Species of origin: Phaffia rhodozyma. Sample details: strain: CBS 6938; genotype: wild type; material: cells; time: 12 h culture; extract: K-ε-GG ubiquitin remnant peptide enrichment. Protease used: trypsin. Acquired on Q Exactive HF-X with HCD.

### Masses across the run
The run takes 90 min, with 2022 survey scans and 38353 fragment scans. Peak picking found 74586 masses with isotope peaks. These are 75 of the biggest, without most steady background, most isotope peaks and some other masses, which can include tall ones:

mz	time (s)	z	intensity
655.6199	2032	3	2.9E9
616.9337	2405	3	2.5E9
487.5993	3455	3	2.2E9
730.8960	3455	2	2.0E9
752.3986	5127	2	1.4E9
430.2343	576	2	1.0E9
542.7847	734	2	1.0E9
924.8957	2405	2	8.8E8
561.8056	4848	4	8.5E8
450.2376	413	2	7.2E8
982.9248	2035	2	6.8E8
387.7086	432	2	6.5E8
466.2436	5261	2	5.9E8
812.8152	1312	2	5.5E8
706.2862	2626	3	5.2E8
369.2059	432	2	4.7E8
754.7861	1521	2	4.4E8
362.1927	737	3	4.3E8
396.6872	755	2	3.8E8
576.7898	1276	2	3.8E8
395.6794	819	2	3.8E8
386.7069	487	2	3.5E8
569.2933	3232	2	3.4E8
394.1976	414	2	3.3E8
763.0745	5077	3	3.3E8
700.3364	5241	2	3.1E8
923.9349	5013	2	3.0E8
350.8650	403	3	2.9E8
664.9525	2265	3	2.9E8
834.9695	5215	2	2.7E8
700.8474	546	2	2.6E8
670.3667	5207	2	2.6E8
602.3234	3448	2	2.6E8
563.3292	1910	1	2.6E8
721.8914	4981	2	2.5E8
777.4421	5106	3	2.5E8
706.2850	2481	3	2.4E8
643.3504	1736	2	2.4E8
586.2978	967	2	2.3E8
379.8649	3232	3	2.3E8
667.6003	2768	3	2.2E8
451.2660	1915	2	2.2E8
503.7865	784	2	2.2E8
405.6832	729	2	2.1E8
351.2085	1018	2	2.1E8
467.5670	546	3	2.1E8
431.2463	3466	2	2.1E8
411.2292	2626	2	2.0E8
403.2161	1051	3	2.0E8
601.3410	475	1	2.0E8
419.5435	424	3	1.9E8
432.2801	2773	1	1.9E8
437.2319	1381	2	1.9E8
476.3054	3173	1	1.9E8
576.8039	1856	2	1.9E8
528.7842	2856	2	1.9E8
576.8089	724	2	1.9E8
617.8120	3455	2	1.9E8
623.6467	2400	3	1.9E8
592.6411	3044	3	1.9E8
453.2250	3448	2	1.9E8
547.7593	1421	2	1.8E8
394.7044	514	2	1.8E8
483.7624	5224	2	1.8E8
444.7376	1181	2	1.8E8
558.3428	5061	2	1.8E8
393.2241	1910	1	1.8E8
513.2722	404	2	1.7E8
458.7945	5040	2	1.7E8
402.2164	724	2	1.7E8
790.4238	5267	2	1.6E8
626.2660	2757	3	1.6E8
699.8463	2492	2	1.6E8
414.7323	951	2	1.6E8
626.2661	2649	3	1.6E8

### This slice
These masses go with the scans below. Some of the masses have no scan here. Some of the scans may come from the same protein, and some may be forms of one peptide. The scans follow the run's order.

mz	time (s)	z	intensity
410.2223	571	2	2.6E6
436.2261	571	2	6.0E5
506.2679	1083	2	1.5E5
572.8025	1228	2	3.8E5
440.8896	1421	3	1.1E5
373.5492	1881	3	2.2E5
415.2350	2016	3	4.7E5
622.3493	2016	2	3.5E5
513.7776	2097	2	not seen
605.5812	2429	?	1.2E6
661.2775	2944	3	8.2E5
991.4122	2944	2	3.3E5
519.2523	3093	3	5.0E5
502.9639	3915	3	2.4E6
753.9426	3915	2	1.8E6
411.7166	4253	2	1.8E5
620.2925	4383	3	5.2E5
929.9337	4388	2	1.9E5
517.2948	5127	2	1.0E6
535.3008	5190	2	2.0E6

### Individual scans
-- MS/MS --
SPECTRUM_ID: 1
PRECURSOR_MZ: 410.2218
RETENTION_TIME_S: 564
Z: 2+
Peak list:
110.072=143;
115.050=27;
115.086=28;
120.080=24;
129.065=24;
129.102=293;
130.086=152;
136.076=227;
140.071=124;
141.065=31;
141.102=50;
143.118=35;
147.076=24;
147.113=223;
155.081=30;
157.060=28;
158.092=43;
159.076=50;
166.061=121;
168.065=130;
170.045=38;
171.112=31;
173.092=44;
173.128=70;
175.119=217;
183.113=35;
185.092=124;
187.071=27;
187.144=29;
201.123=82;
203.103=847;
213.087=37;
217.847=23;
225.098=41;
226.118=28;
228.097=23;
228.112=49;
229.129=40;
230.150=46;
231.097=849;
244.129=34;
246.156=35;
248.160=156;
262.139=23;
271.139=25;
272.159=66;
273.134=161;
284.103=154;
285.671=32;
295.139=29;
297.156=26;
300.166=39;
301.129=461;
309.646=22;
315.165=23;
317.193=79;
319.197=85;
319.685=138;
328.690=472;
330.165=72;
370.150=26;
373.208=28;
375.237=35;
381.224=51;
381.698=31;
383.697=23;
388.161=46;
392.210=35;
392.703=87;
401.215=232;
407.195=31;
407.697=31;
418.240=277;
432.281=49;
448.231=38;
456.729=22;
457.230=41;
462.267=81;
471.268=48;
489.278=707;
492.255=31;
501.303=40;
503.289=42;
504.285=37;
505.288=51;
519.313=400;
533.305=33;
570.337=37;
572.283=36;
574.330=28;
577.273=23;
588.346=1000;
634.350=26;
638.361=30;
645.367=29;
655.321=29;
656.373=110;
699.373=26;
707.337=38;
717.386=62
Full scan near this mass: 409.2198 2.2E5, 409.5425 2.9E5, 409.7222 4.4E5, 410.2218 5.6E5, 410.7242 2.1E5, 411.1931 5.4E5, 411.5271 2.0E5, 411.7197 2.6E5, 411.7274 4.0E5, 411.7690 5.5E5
Fragment assignments: 110.072 imm(H); 129.102 y1-H2O; 130.086 y1-NH3; 136.076 imm(Y); 147.113 y1; 230.150 y2-H2O; 248.160 y2; 272.159 int. SLA; 273.134 a2; 301.129 b2; 319.197 y3; 319.685 y6-H2O 2+; 328.690 y6 2+; 370.150 b3-H2O; 373.208 int. SLAT; 388.161 b3; 401.215 prec-H2O 2+; 432.281 y4; 501.303 y5-H2O; 519.313 y5; 572.283 b5; 638.361 y6-H2O; 655.321 b6-H2O; 656.373 y6
Likeliest peptide: YHSLATK (firm)

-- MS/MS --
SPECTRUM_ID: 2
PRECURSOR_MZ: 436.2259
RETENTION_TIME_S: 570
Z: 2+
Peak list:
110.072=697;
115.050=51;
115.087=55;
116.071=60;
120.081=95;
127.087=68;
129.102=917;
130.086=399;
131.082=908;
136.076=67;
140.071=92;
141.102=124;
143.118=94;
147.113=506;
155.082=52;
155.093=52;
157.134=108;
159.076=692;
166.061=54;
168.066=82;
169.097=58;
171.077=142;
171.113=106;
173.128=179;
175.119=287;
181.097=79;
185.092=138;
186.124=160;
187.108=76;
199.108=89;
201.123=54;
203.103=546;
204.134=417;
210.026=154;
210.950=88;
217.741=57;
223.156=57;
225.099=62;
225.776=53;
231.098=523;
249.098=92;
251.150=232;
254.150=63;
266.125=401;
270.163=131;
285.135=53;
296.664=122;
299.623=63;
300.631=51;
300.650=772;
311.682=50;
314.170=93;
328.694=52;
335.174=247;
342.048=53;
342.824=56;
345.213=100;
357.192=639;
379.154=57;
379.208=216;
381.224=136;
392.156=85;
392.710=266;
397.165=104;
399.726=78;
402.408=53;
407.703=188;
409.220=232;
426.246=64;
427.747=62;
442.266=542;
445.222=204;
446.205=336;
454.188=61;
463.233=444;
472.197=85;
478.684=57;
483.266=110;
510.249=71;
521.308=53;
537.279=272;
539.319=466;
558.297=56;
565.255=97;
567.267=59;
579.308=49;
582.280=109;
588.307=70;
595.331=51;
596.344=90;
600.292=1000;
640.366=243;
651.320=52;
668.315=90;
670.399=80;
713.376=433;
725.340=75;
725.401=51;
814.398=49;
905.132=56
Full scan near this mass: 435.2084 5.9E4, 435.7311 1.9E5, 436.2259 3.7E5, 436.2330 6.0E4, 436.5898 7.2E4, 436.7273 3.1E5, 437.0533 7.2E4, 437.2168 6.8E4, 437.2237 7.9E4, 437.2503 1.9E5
Fragment assignments: 110.072 imm(H); 129.102 y1-H2O; 130.086 y1-NH3; 131.082 a2; 147.113 y1; 159.076 b2; 186.124 y2-H2O; 187.108 y2-NH3; 204.134 y2; 223.156 int. LH-CO; 251.150 int. LH; 254.150 b3-H2O; 266.125 int. HQ; 300.650 y5 2+; 335.174 y3; 357.192 y6 2+; 379.208 int. LHQ; 381.224 a4; 392.710 y7 2+; 397.165 int. HQM; 409.220 b4; 445.222 y4-H2O; 446.205 y4-NH3; 454.188 int. HQMG; 463.233 y4; 510.249 int. LHQM; 537.279 b5; 600.292 y5; 668.315 b6; 713.376 y6; 725.340 b7
Likeliest peptide: SALHQMGK (firm)
Further peaks fit a co-eluting peptide: TETPPPTK, charge 2, m/z 435.73; its peaks: 231.098 b2; 345.213 y3; 442.266 y4; 539.319 y5; 640.366 y6

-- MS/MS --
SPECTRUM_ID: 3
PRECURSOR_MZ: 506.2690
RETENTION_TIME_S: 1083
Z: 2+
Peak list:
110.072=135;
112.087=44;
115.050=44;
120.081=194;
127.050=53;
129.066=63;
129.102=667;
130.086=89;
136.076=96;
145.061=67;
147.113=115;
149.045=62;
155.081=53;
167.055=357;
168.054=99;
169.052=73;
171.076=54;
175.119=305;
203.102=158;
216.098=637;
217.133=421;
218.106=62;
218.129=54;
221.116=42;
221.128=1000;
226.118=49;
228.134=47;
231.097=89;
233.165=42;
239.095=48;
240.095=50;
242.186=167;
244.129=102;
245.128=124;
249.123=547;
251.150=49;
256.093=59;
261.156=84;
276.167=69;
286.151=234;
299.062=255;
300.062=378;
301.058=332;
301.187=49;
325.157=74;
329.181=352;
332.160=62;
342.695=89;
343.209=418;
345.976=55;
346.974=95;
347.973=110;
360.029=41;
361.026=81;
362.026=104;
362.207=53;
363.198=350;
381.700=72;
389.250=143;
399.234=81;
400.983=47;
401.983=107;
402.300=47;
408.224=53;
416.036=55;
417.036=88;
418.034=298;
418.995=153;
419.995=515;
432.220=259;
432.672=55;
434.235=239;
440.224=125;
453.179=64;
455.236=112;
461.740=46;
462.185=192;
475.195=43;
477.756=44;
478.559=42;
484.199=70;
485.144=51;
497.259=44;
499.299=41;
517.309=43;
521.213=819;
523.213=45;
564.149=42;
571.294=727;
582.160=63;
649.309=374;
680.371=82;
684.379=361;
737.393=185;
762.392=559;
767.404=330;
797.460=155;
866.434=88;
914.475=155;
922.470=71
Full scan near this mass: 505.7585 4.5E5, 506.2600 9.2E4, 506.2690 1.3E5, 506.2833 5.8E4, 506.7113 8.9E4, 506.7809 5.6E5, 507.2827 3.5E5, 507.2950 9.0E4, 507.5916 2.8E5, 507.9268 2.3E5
Fragment assignments: 120.081 imm(F); 129.102 y1-H2O; 130.086 y1-NH3; 136.076 imm(Y); 147.113 y1; 217.133 a2; 245.128 b2; 332.160 b3; 389.250 y2; 497.259 prec-H2O 2+; 499.299 y3-H2O; 517.309 y3; 680.371 y4; 767.404 y5; 914.475 y6
Likeliest peptide: PFSYQK(+114.04)K (good)
Further peaks fit a co-eluting peptide: TNLIHASTR, charge 2, m/z 506.78; its peaks: 175.119 y1; 216.098 b2; 276.167 y2; 329.181 b3; 363.198 y3; 434.235 y4; 571.294 y5; 684.379 y6; 737.393 b7; 797.460 y7

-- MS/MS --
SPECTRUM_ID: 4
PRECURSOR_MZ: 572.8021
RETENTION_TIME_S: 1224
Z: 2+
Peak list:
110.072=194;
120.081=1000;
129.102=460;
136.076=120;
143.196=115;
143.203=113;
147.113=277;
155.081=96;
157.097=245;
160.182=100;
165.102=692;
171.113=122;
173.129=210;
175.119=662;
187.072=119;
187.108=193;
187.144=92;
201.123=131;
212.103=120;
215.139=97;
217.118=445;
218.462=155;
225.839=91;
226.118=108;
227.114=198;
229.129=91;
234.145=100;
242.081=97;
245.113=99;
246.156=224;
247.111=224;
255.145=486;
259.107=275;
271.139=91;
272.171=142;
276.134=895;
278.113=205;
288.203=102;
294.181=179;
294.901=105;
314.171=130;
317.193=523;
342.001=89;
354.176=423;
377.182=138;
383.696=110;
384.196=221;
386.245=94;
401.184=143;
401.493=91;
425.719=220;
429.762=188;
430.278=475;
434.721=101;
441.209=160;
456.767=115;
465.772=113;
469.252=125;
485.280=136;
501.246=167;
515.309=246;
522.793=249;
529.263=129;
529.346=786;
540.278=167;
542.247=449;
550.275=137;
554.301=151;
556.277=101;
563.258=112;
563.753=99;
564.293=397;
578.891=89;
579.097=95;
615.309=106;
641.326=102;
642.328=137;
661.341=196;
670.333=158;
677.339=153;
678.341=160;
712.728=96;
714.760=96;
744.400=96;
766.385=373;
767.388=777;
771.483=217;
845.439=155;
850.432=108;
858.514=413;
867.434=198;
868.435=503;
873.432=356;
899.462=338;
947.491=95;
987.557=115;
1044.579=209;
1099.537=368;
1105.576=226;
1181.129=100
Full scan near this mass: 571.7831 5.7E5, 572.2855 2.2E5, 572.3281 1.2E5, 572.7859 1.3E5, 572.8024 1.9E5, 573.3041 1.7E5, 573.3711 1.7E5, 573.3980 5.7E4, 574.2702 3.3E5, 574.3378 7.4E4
Fragment assignments: no assignments
Likeliest peptide: unidentified

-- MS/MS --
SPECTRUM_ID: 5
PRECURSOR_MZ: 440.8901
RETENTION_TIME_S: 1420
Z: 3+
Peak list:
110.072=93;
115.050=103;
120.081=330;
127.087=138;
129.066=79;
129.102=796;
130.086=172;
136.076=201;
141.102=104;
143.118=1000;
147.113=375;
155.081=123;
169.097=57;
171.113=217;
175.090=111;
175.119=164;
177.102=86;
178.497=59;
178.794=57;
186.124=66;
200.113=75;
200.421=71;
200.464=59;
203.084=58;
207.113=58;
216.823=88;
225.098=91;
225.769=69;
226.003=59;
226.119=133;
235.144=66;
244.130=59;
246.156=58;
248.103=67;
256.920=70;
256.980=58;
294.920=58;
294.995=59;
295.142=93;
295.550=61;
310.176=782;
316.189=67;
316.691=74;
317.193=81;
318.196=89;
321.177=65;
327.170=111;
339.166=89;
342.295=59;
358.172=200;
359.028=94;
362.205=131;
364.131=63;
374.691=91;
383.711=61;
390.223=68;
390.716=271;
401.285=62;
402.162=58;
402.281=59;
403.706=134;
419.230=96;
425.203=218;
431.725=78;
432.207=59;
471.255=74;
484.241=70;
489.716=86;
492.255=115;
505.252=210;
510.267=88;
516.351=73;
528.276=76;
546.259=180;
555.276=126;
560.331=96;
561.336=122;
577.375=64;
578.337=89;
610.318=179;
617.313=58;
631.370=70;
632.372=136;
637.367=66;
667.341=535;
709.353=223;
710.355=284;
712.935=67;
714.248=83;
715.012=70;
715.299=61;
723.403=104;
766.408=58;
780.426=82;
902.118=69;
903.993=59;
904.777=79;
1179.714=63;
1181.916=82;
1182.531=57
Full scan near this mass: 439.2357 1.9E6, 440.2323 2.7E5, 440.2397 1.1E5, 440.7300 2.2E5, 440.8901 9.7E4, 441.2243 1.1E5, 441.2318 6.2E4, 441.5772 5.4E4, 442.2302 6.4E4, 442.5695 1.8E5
Fragment assignments: 175.119 y1; 374.691 y6 2+; 432.207 y7 2+; 489.716 y8 2+; 505.252 y4; 546.259 y9 2+; 555.276 b5-H2O
Likeliest peptide: TKLDDDKGWSR (good)

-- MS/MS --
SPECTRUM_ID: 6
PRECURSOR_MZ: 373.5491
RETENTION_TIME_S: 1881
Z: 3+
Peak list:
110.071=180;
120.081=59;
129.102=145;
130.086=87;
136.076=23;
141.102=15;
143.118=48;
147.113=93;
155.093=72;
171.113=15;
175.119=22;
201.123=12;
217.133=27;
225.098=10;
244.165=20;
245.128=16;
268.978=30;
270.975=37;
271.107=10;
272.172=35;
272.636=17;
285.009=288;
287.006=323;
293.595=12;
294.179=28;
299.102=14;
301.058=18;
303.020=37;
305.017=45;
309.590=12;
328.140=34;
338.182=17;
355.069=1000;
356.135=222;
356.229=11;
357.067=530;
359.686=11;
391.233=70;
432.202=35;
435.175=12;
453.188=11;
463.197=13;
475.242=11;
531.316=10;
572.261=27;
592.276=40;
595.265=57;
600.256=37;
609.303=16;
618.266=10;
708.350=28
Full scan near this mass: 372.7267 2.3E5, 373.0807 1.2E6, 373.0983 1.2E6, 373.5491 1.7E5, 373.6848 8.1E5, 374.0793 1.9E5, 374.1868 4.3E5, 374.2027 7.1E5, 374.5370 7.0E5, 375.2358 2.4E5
Fragment assignments: 110.071 imm(H); 129.102 y1-H2O; 130.086 y1-NH3; 147.113 y1; 225.098 b2; 244.165 y2; 338.182 b3; 391.233 y7 2+; 475.242 b4; 531.316 y5
Likeliest peptide: SHIHISISPK (good)

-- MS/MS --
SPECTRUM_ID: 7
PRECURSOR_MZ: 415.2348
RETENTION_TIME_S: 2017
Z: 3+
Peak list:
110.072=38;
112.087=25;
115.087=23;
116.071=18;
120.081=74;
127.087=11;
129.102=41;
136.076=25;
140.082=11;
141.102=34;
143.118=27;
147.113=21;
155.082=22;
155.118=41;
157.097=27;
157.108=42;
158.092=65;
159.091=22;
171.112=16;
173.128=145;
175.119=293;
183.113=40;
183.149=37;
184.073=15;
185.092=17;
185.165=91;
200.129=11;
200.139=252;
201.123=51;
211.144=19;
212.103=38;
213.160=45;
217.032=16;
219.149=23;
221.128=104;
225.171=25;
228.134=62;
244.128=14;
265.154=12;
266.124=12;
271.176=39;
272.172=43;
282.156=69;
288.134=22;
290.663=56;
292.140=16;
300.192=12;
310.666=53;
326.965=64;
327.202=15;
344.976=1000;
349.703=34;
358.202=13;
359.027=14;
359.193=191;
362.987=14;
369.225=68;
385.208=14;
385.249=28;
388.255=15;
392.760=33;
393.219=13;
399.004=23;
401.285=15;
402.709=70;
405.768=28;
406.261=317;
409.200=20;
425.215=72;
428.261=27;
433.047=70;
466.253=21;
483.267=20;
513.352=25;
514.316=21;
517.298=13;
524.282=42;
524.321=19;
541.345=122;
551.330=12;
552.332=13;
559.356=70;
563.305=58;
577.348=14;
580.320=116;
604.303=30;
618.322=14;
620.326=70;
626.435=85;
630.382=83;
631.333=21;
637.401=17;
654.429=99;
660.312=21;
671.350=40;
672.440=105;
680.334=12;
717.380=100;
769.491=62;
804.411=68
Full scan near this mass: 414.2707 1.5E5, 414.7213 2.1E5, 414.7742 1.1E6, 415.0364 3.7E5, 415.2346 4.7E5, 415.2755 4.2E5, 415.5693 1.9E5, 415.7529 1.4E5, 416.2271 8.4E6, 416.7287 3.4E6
Fragment assignments: 110.072 imm(H); 112.087 imm(R-NH3); 157.108 y1-H2O; 158.092 y1-NH3; 175.119 y1; 200.139 a2; 212.103 int. GPG; 228.134 b2; 272.172 y2; 282.156 y5 2+; 292.140 int. PGH; 300.192 int. VIS; 310.666 y6 2+; 327.202 b3; 359.193 y7 2+; 402.709 y8 2+; 466.253 y4; 563.305 y5; 620.326 y6; 717.380 y7; 804.411 y8
Likeliest peptide: NIVISPGPGHPR (firm)

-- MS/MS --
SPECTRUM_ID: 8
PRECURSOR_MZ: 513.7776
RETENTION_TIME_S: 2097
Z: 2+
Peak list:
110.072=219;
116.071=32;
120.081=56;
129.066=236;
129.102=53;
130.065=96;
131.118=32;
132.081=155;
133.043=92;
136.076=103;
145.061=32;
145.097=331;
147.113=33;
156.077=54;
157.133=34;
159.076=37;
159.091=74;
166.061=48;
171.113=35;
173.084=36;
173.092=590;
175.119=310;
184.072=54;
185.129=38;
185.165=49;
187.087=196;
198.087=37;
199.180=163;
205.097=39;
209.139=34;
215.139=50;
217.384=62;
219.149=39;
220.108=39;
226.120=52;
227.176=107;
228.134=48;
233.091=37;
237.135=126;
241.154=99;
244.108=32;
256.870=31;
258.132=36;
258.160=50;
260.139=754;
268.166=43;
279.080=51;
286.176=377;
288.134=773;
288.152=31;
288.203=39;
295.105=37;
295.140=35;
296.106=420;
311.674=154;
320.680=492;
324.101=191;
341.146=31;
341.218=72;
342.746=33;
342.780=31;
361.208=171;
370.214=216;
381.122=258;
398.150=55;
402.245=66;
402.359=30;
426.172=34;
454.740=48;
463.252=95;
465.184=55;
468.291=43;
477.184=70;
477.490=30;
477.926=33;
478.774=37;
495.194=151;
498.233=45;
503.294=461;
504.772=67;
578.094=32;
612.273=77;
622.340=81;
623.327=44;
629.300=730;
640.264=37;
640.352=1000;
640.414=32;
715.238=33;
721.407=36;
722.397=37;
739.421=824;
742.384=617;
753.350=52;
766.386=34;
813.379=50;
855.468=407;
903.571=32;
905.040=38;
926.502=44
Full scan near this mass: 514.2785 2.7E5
Fragment assignments: 110.072 imm(H); 159.091 imm(W); 175.119 y1; 209.139 int. VH-CO; 228.134 int. NL; 237.135 int. VH; 260.139 a2; 288.134 b2; 288.203 y2; 311.674 y5-H2O 2+; 320.680 y5 2+; 361.208 y6-H2O 2+; 370.214 y6 2+; 402.245 y3; 454.740 y7-NH3 2+; 463.252 y7 2+; 503.294 y4; 504.772 prec-H2O 2+; 622.340 y5-H2O; 623.327 y5-NH3; 640.352 y5; 721.407 y6-H2O; 722.397 y6-NH3; 739.421 y6
Likeliest peptide: TWVHTNLR (firm)

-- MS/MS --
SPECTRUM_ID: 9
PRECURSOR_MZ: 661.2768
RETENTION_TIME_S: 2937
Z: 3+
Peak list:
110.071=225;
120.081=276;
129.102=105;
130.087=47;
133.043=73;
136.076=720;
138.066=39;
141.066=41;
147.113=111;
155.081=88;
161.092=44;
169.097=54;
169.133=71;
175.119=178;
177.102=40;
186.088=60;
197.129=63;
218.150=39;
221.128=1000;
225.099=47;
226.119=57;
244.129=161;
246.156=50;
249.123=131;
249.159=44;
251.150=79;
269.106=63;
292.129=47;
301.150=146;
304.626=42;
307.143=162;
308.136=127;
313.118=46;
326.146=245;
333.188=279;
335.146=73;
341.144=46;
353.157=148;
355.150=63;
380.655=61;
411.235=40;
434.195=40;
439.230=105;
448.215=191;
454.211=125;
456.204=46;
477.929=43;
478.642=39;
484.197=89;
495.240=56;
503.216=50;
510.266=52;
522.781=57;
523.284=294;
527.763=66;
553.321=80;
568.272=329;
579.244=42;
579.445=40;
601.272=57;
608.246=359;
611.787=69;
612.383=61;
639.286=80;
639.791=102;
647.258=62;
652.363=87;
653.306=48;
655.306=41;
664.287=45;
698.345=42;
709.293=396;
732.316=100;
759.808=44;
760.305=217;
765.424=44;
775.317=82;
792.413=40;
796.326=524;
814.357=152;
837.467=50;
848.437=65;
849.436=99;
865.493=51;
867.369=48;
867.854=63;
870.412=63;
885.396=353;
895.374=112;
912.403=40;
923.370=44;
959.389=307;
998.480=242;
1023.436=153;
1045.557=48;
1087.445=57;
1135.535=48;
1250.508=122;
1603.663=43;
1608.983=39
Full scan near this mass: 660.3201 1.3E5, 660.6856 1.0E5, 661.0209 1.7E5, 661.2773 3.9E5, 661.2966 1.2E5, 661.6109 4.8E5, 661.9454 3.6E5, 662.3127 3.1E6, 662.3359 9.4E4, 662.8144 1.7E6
Fragment assignments: 110.071 imm(H); 120.081 imm(F); 133.043 imm(C(cam)); 136.076 imm(Y); 175.119 y1; 221.128 a2; 246.156 y2; 249.123 b2; 269.106 int. HM; 292.129 int. YQ; 304.626 y5 2+; 333.188 y3; 335.146 int. SQH-H2O; 353.157 int. SQH; 355.150 y6 2+; 448.215 y4; 484.197 int. SQHM; 503.216 b8-H2O 2+; 601.272 b5; 608.246 y5; 709.293 y6; 732.316 b6; 759.808 y12 2+; 796.326 y7; 895.374 b7; 959.389 y8; 1023.436 b8; 1087.445 y9; 1250.508 y10
Likeliest peptide: TFSQHMYQYSTC(+57.02)DSAR (firm)

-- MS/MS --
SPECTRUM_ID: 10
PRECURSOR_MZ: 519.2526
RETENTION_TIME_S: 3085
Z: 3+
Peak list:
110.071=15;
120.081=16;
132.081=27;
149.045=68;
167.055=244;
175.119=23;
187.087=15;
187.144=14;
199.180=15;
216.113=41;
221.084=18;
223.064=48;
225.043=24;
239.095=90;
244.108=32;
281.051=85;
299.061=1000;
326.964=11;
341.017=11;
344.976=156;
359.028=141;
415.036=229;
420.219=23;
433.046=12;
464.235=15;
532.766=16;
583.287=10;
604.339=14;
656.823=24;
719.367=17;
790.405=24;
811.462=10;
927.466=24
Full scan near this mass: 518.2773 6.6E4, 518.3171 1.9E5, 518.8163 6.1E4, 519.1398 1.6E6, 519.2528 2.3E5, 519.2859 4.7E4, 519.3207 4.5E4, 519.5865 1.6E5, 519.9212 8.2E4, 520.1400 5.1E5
Fragment assignments: 110.071 imm(H); 120.081 imm(F); 175.119 y1; 216.113 a2; 244.108 b2; 420.219 y4; 464.235 y9 2+; 532.766 y10 2+; 583.287 y11 2+; 604.339 y6; 656.823 y12 2+; 719.367 y7; 790.405 y8; 927.466 y9
Likeliest peptide: GWFTHHADALSASR (good)

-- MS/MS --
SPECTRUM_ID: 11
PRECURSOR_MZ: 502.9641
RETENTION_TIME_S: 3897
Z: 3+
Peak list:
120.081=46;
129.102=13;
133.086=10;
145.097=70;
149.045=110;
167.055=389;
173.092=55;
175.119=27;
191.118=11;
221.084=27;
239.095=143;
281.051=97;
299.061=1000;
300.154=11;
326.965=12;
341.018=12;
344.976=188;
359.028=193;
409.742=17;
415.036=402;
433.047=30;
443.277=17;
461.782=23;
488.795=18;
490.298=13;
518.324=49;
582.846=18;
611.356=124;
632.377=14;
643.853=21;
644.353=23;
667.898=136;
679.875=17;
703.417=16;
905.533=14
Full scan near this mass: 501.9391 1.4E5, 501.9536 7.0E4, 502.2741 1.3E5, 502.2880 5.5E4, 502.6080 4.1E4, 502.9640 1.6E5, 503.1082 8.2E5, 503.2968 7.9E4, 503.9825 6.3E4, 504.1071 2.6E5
Fragment assignments: 145.097 a2; 173.092 b2; 175.119 y1; 461.782 y8 2+; 518.324 y9 2+; 582.846 y10 2+; 611.356 y11 2+; 667.898 y12 2+; 703.417 y13 2+; 905.533 y8-NH3
Likeliest peptide: TALGELPNRPAVLR (firm)

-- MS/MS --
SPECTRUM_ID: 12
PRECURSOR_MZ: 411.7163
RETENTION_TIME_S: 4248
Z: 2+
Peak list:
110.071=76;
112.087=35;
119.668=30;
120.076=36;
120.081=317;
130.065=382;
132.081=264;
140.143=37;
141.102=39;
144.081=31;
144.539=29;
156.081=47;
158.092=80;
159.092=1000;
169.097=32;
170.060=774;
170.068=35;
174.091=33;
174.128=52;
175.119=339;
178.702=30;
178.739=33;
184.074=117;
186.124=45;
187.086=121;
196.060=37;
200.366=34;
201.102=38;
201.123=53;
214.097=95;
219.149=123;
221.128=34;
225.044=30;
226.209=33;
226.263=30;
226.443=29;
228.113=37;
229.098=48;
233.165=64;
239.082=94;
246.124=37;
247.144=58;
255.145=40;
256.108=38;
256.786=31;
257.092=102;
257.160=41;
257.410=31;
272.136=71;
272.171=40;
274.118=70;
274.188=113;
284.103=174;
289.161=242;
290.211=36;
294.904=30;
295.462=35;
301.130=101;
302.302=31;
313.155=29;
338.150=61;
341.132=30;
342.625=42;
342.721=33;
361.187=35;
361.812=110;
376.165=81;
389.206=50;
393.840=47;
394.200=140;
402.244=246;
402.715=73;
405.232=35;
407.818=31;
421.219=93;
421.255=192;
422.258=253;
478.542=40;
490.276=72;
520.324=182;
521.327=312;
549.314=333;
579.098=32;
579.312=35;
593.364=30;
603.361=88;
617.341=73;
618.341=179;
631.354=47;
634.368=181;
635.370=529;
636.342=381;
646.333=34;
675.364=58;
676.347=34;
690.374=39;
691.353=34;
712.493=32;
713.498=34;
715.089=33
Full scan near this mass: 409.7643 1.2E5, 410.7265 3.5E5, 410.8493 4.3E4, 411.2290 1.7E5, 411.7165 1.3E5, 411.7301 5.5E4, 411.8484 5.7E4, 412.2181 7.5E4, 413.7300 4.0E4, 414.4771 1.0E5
Fragment assignments: 112.087 imm(R-NH3); 120.081 imm(F); 158.092 y1-NH3; 159.092 imm(W); 175.119 y1; 246.124 a2; 256.108 b2-H2O; 272.136 y3-NH3; 274.118 b2; 289.161 y3; 402.244 y4; 402.715 prec-H2O 2+; 549.314 y5; 636.342 y6
Likeliest peptide: WSFIGGR (firm)

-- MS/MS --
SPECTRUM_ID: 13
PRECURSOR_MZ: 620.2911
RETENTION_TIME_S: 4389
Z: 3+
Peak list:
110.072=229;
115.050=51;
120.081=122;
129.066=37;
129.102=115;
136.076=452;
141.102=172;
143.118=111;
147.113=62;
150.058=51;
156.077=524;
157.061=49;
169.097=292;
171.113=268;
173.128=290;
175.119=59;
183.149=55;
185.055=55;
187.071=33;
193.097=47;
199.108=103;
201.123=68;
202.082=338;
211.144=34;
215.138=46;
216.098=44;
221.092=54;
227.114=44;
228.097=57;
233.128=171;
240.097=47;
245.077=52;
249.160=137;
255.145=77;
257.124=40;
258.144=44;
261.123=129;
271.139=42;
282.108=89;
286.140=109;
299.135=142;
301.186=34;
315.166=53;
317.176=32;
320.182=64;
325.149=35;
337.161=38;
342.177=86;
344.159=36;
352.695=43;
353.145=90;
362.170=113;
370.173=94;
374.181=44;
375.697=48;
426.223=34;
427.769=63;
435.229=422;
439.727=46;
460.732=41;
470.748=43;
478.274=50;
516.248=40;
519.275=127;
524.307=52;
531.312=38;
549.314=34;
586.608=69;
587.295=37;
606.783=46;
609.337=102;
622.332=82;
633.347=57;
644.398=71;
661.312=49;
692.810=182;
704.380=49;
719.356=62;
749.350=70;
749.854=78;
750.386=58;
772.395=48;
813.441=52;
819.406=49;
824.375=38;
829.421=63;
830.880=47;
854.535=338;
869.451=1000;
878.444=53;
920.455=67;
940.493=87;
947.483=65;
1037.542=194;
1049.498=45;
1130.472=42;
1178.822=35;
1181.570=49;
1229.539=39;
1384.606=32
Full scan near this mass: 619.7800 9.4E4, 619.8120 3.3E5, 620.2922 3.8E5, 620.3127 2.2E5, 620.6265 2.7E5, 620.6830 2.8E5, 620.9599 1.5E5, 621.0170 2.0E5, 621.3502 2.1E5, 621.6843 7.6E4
Fragment assignments: 110.072 imm(H); 136.076 imm(Y); 156.077 y1; 171.113 a2; 199.108 b2; 255.145 y2; 286.140 int. LGD; 317.176 y5 2+; 337.161 int. AHQ; 344.159 b3-H2O; 352.695 y6 2+; 362.170 b3; 460.732 y8 2+; 478.274 y4-H2O; 516.248 y9-H2O 2+; 586.608 y15 3+; 606.783 y10 2+; 633.347 y5; 692.810 y12 2+; 704.380 y6; 749.350 y13 2+; 749.854 y13 2+ M+1; 819.406 y7; 830.880 y14 2+; 920.455 y8; 1049.498 y9; 1384.606 y12
Likeliest peptide: TPYLGDYETDAHQIVH (firm)
Further peaks fit a co-eluting peptide: SNPAPYSSFLR, charge 2, m/z 619.81; its peaks: 175.119 y1; 202.082 b2; 299.135 b3; 370.173 b4; 609.337 y5; 772.395 y6; 869.451 y7; 940.493 y8; 1037.542 y9

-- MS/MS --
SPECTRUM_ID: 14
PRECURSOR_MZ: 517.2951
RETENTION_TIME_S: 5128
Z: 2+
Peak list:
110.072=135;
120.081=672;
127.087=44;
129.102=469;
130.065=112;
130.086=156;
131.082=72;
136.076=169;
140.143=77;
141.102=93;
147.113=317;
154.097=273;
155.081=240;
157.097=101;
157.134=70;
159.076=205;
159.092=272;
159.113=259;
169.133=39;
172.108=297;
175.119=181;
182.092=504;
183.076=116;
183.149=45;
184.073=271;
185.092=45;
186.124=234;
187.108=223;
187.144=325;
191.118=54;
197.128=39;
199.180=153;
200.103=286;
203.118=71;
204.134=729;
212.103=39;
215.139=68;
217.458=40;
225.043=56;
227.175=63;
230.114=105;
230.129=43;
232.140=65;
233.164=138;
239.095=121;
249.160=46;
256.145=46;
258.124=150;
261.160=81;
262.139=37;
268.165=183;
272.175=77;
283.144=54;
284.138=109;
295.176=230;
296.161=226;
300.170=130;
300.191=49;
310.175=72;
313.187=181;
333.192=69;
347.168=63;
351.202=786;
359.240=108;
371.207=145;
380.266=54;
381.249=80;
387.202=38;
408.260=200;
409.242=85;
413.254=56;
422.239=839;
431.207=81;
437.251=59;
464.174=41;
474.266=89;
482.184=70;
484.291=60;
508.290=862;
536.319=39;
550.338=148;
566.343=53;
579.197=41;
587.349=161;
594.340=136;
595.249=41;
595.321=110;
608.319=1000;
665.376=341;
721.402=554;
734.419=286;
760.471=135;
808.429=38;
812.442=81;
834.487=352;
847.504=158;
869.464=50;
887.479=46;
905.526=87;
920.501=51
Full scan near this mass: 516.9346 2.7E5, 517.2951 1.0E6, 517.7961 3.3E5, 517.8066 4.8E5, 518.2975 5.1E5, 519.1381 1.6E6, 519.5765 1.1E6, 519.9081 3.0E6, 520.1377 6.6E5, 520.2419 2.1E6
Fragment assignments: 120.081 imm(F); 129.102 y1-H2O; 130.086 y1-NH3; 147.113 y1; 159.092 imm(W); 172.108 a2; 182.092 b2-H2O; 183.076 b2-NH3; 186.124 y2-H2O; 187.108 y2-NH3; 199.180 int. IL-CO; 200.103 b2; 204.134 y2; 227.175 int. IL; 230.129 int. WA-CO; 258.124 int. WA; 272.175 int. LW-CO; 295.176 b3-H2O; 296.161 b3-NH3; 300.170 int. LW; 313.187 b3; 333.192 y3-H2O; 351.202 y3; 371.207 int. LWA; 408.260 b4-H2O; 409.242 b4-NH3; 413.254 int. ILW; 422.239 y4; 484.291 int. AILW; 508.290 prec-H2O 2+; 594.340 b5-H2O; 595.321 b5-NH3; 608.319 y5; 665.376 b6-H2O; 721.402 y6; 812.442 b7-H2O; 834.487 y7; 869.464 b8-H2O; 887.479 b8; 905.526 y8
Likeliest peptide: QAILWAFGK (firm)

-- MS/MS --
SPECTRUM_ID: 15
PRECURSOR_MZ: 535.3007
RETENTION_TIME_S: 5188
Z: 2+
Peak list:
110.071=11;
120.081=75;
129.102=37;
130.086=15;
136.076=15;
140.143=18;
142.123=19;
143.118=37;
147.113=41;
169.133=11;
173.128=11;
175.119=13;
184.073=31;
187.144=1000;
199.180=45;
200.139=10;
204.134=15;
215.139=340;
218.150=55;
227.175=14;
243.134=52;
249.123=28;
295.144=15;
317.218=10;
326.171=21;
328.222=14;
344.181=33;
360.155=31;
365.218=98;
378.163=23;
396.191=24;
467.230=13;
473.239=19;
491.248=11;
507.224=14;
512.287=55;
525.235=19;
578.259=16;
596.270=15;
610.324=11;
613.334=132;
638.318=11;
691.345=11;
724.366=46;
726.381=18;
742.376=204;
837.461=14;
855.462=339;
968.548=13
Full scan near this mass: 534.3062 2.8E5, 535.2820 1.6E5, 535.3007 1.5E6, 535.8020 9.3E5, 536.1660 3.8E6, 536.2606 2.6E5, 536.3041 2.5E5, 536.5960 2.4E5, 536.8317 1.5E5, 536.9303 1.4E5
Fragment assignments: 120.081 imm(F); 129.102 y1-H2O; 130.086 y1-NH3; 147.113 y1; 187.144 a2; 199.180 int. LI-CO; 200.139 y2-H2O; 215.139 b2; 218.150 y2; 227.175 int. LI; 243.134 int. IE; 249.123 int. TF; 295.144 int. FF; 326.171 int. IET-H2O; 328.222 b3; 344.181 int. IET; 360.155 int. ETF-H2O; 365.218 y3; 378.163 int. ETF; 396.191 int. TFF; 467.230 int. TFFA; 491.248 int. IETF; 512.287 y4; 525.235 int. ETFF; 613.334 y5; 724.366 y6-H2O; 742.376 y6; 855.462 y7; 968.548 y8
Likeliest peptide: TLIETFFAK (firm)

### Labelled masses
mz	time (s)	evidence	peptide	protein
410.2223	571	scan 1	YHSLATK	Multifunctional tryptophan biosynthesis protein (A0A0F7SKP6)
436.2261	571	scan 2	SALHQMGK	Transcription factor domain, fungi (A0A0F7SV66)
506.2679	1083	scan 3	PFSYQK(+114.04)K	Glycoside hydrolase, superfamily (A0A0F7SG95)
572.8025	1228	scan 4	unknown	-
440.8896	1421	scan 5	TKLDDDKGWSR	NudC domain-containing protein 1 (A0A0F7SIK3)
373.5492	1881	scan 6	SHIHISISPK	NudC domain-containing protein 1 (A0A0F7SIK3)
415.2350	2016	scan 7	NIVISPGPGHPR	Multifunctional tryptophan biosynthesis protein (A0A0F7SKP6)
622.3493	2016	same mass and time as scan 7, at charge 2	NIVISPGPGHPR	Multifunctional tryptophan biosynthesis protein (A0A0F7SKP6)
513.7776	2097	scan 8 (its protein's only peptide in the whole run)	TWVHTNLR	Transcription factor domain, fungi (A0A0F7SQB0) (rests on one peptide)
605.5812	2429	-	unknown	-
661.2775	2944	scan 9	TFSQHMYQYSTC(+57.02)DSAR	Glycoside hydrolase, superfamily (A0A0F7SG95)
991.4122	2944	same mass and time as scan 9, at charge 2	TFSQHMYQYSTC(+57.02)DSAR	Glycoside hydrolase, superfamily (A0A0F7SG95)
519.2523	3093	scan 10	GWFTHHADALSASR	Multifunctional tryptophan biosynthesis protein (A0A0F7SKP6)
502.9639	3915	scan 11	TALGELPNRPAVLR	Multifunctional tryptophan biosynthesis protein (A0A0F7SKP6)
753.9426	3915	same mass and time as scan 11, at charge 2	TALGELPNRPAVLR	Multifunctional tryptophan biosynthesis protein (A0A0F7SKP6)
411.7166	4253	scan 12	WSFIGGR	NudC domain-containing protein 1 (A0A0F7SIK3)
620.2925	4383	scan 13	TPYLGDYETDAHQIVH	Transcription factor domain, fungi (A0A0F7SV66)
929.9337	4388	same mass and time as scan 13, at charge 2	TPYLGDYETDAHQIVH	Transcription factor domain, fungi (A0A0F7SV66)
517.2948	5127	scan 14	QAILWAFGK	Multifunctional tryptophan biosynthesis protein (A0A0F7SKP6)
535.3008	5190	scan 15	TLIETFFAK	Transcription factor domain, fungi (A0A0F7SV66)

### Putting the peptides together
- Scans 1, 7, 10, 11 and 14: 5 peptides of Multifunctional tryptophan biosynthesis protein (A0A0F7SKP6, Phaffia rhodozyma). These scans cover residues 34-45, 53-61, 88-94, 273-286 and 536-549 of its 743 residues.
- Scans 2, 13 and 15: 3 peptides of Transcription factor domain, fungi (A0A0F7SV66, Phaffia rhodozyma). These scans cover residues 389-397, 806-813 and 915-930 of its 930 residues.
- Scans 3 and 9: 2 peptides of Glycoside hydrolase, superfamily (A0A0F7SG95, Phaffia rhodozyma). These scans cover residues 2-8 and 283-298 of its 612 residues.
- Scans 5, 6 and 12: 3 peptides of NudC domain-containing protein 1 (A0A0F7SIK3, Phaffia rhodozyma). These scans cover residues 187-197, 309-318 and 471-477 of its 652 residues.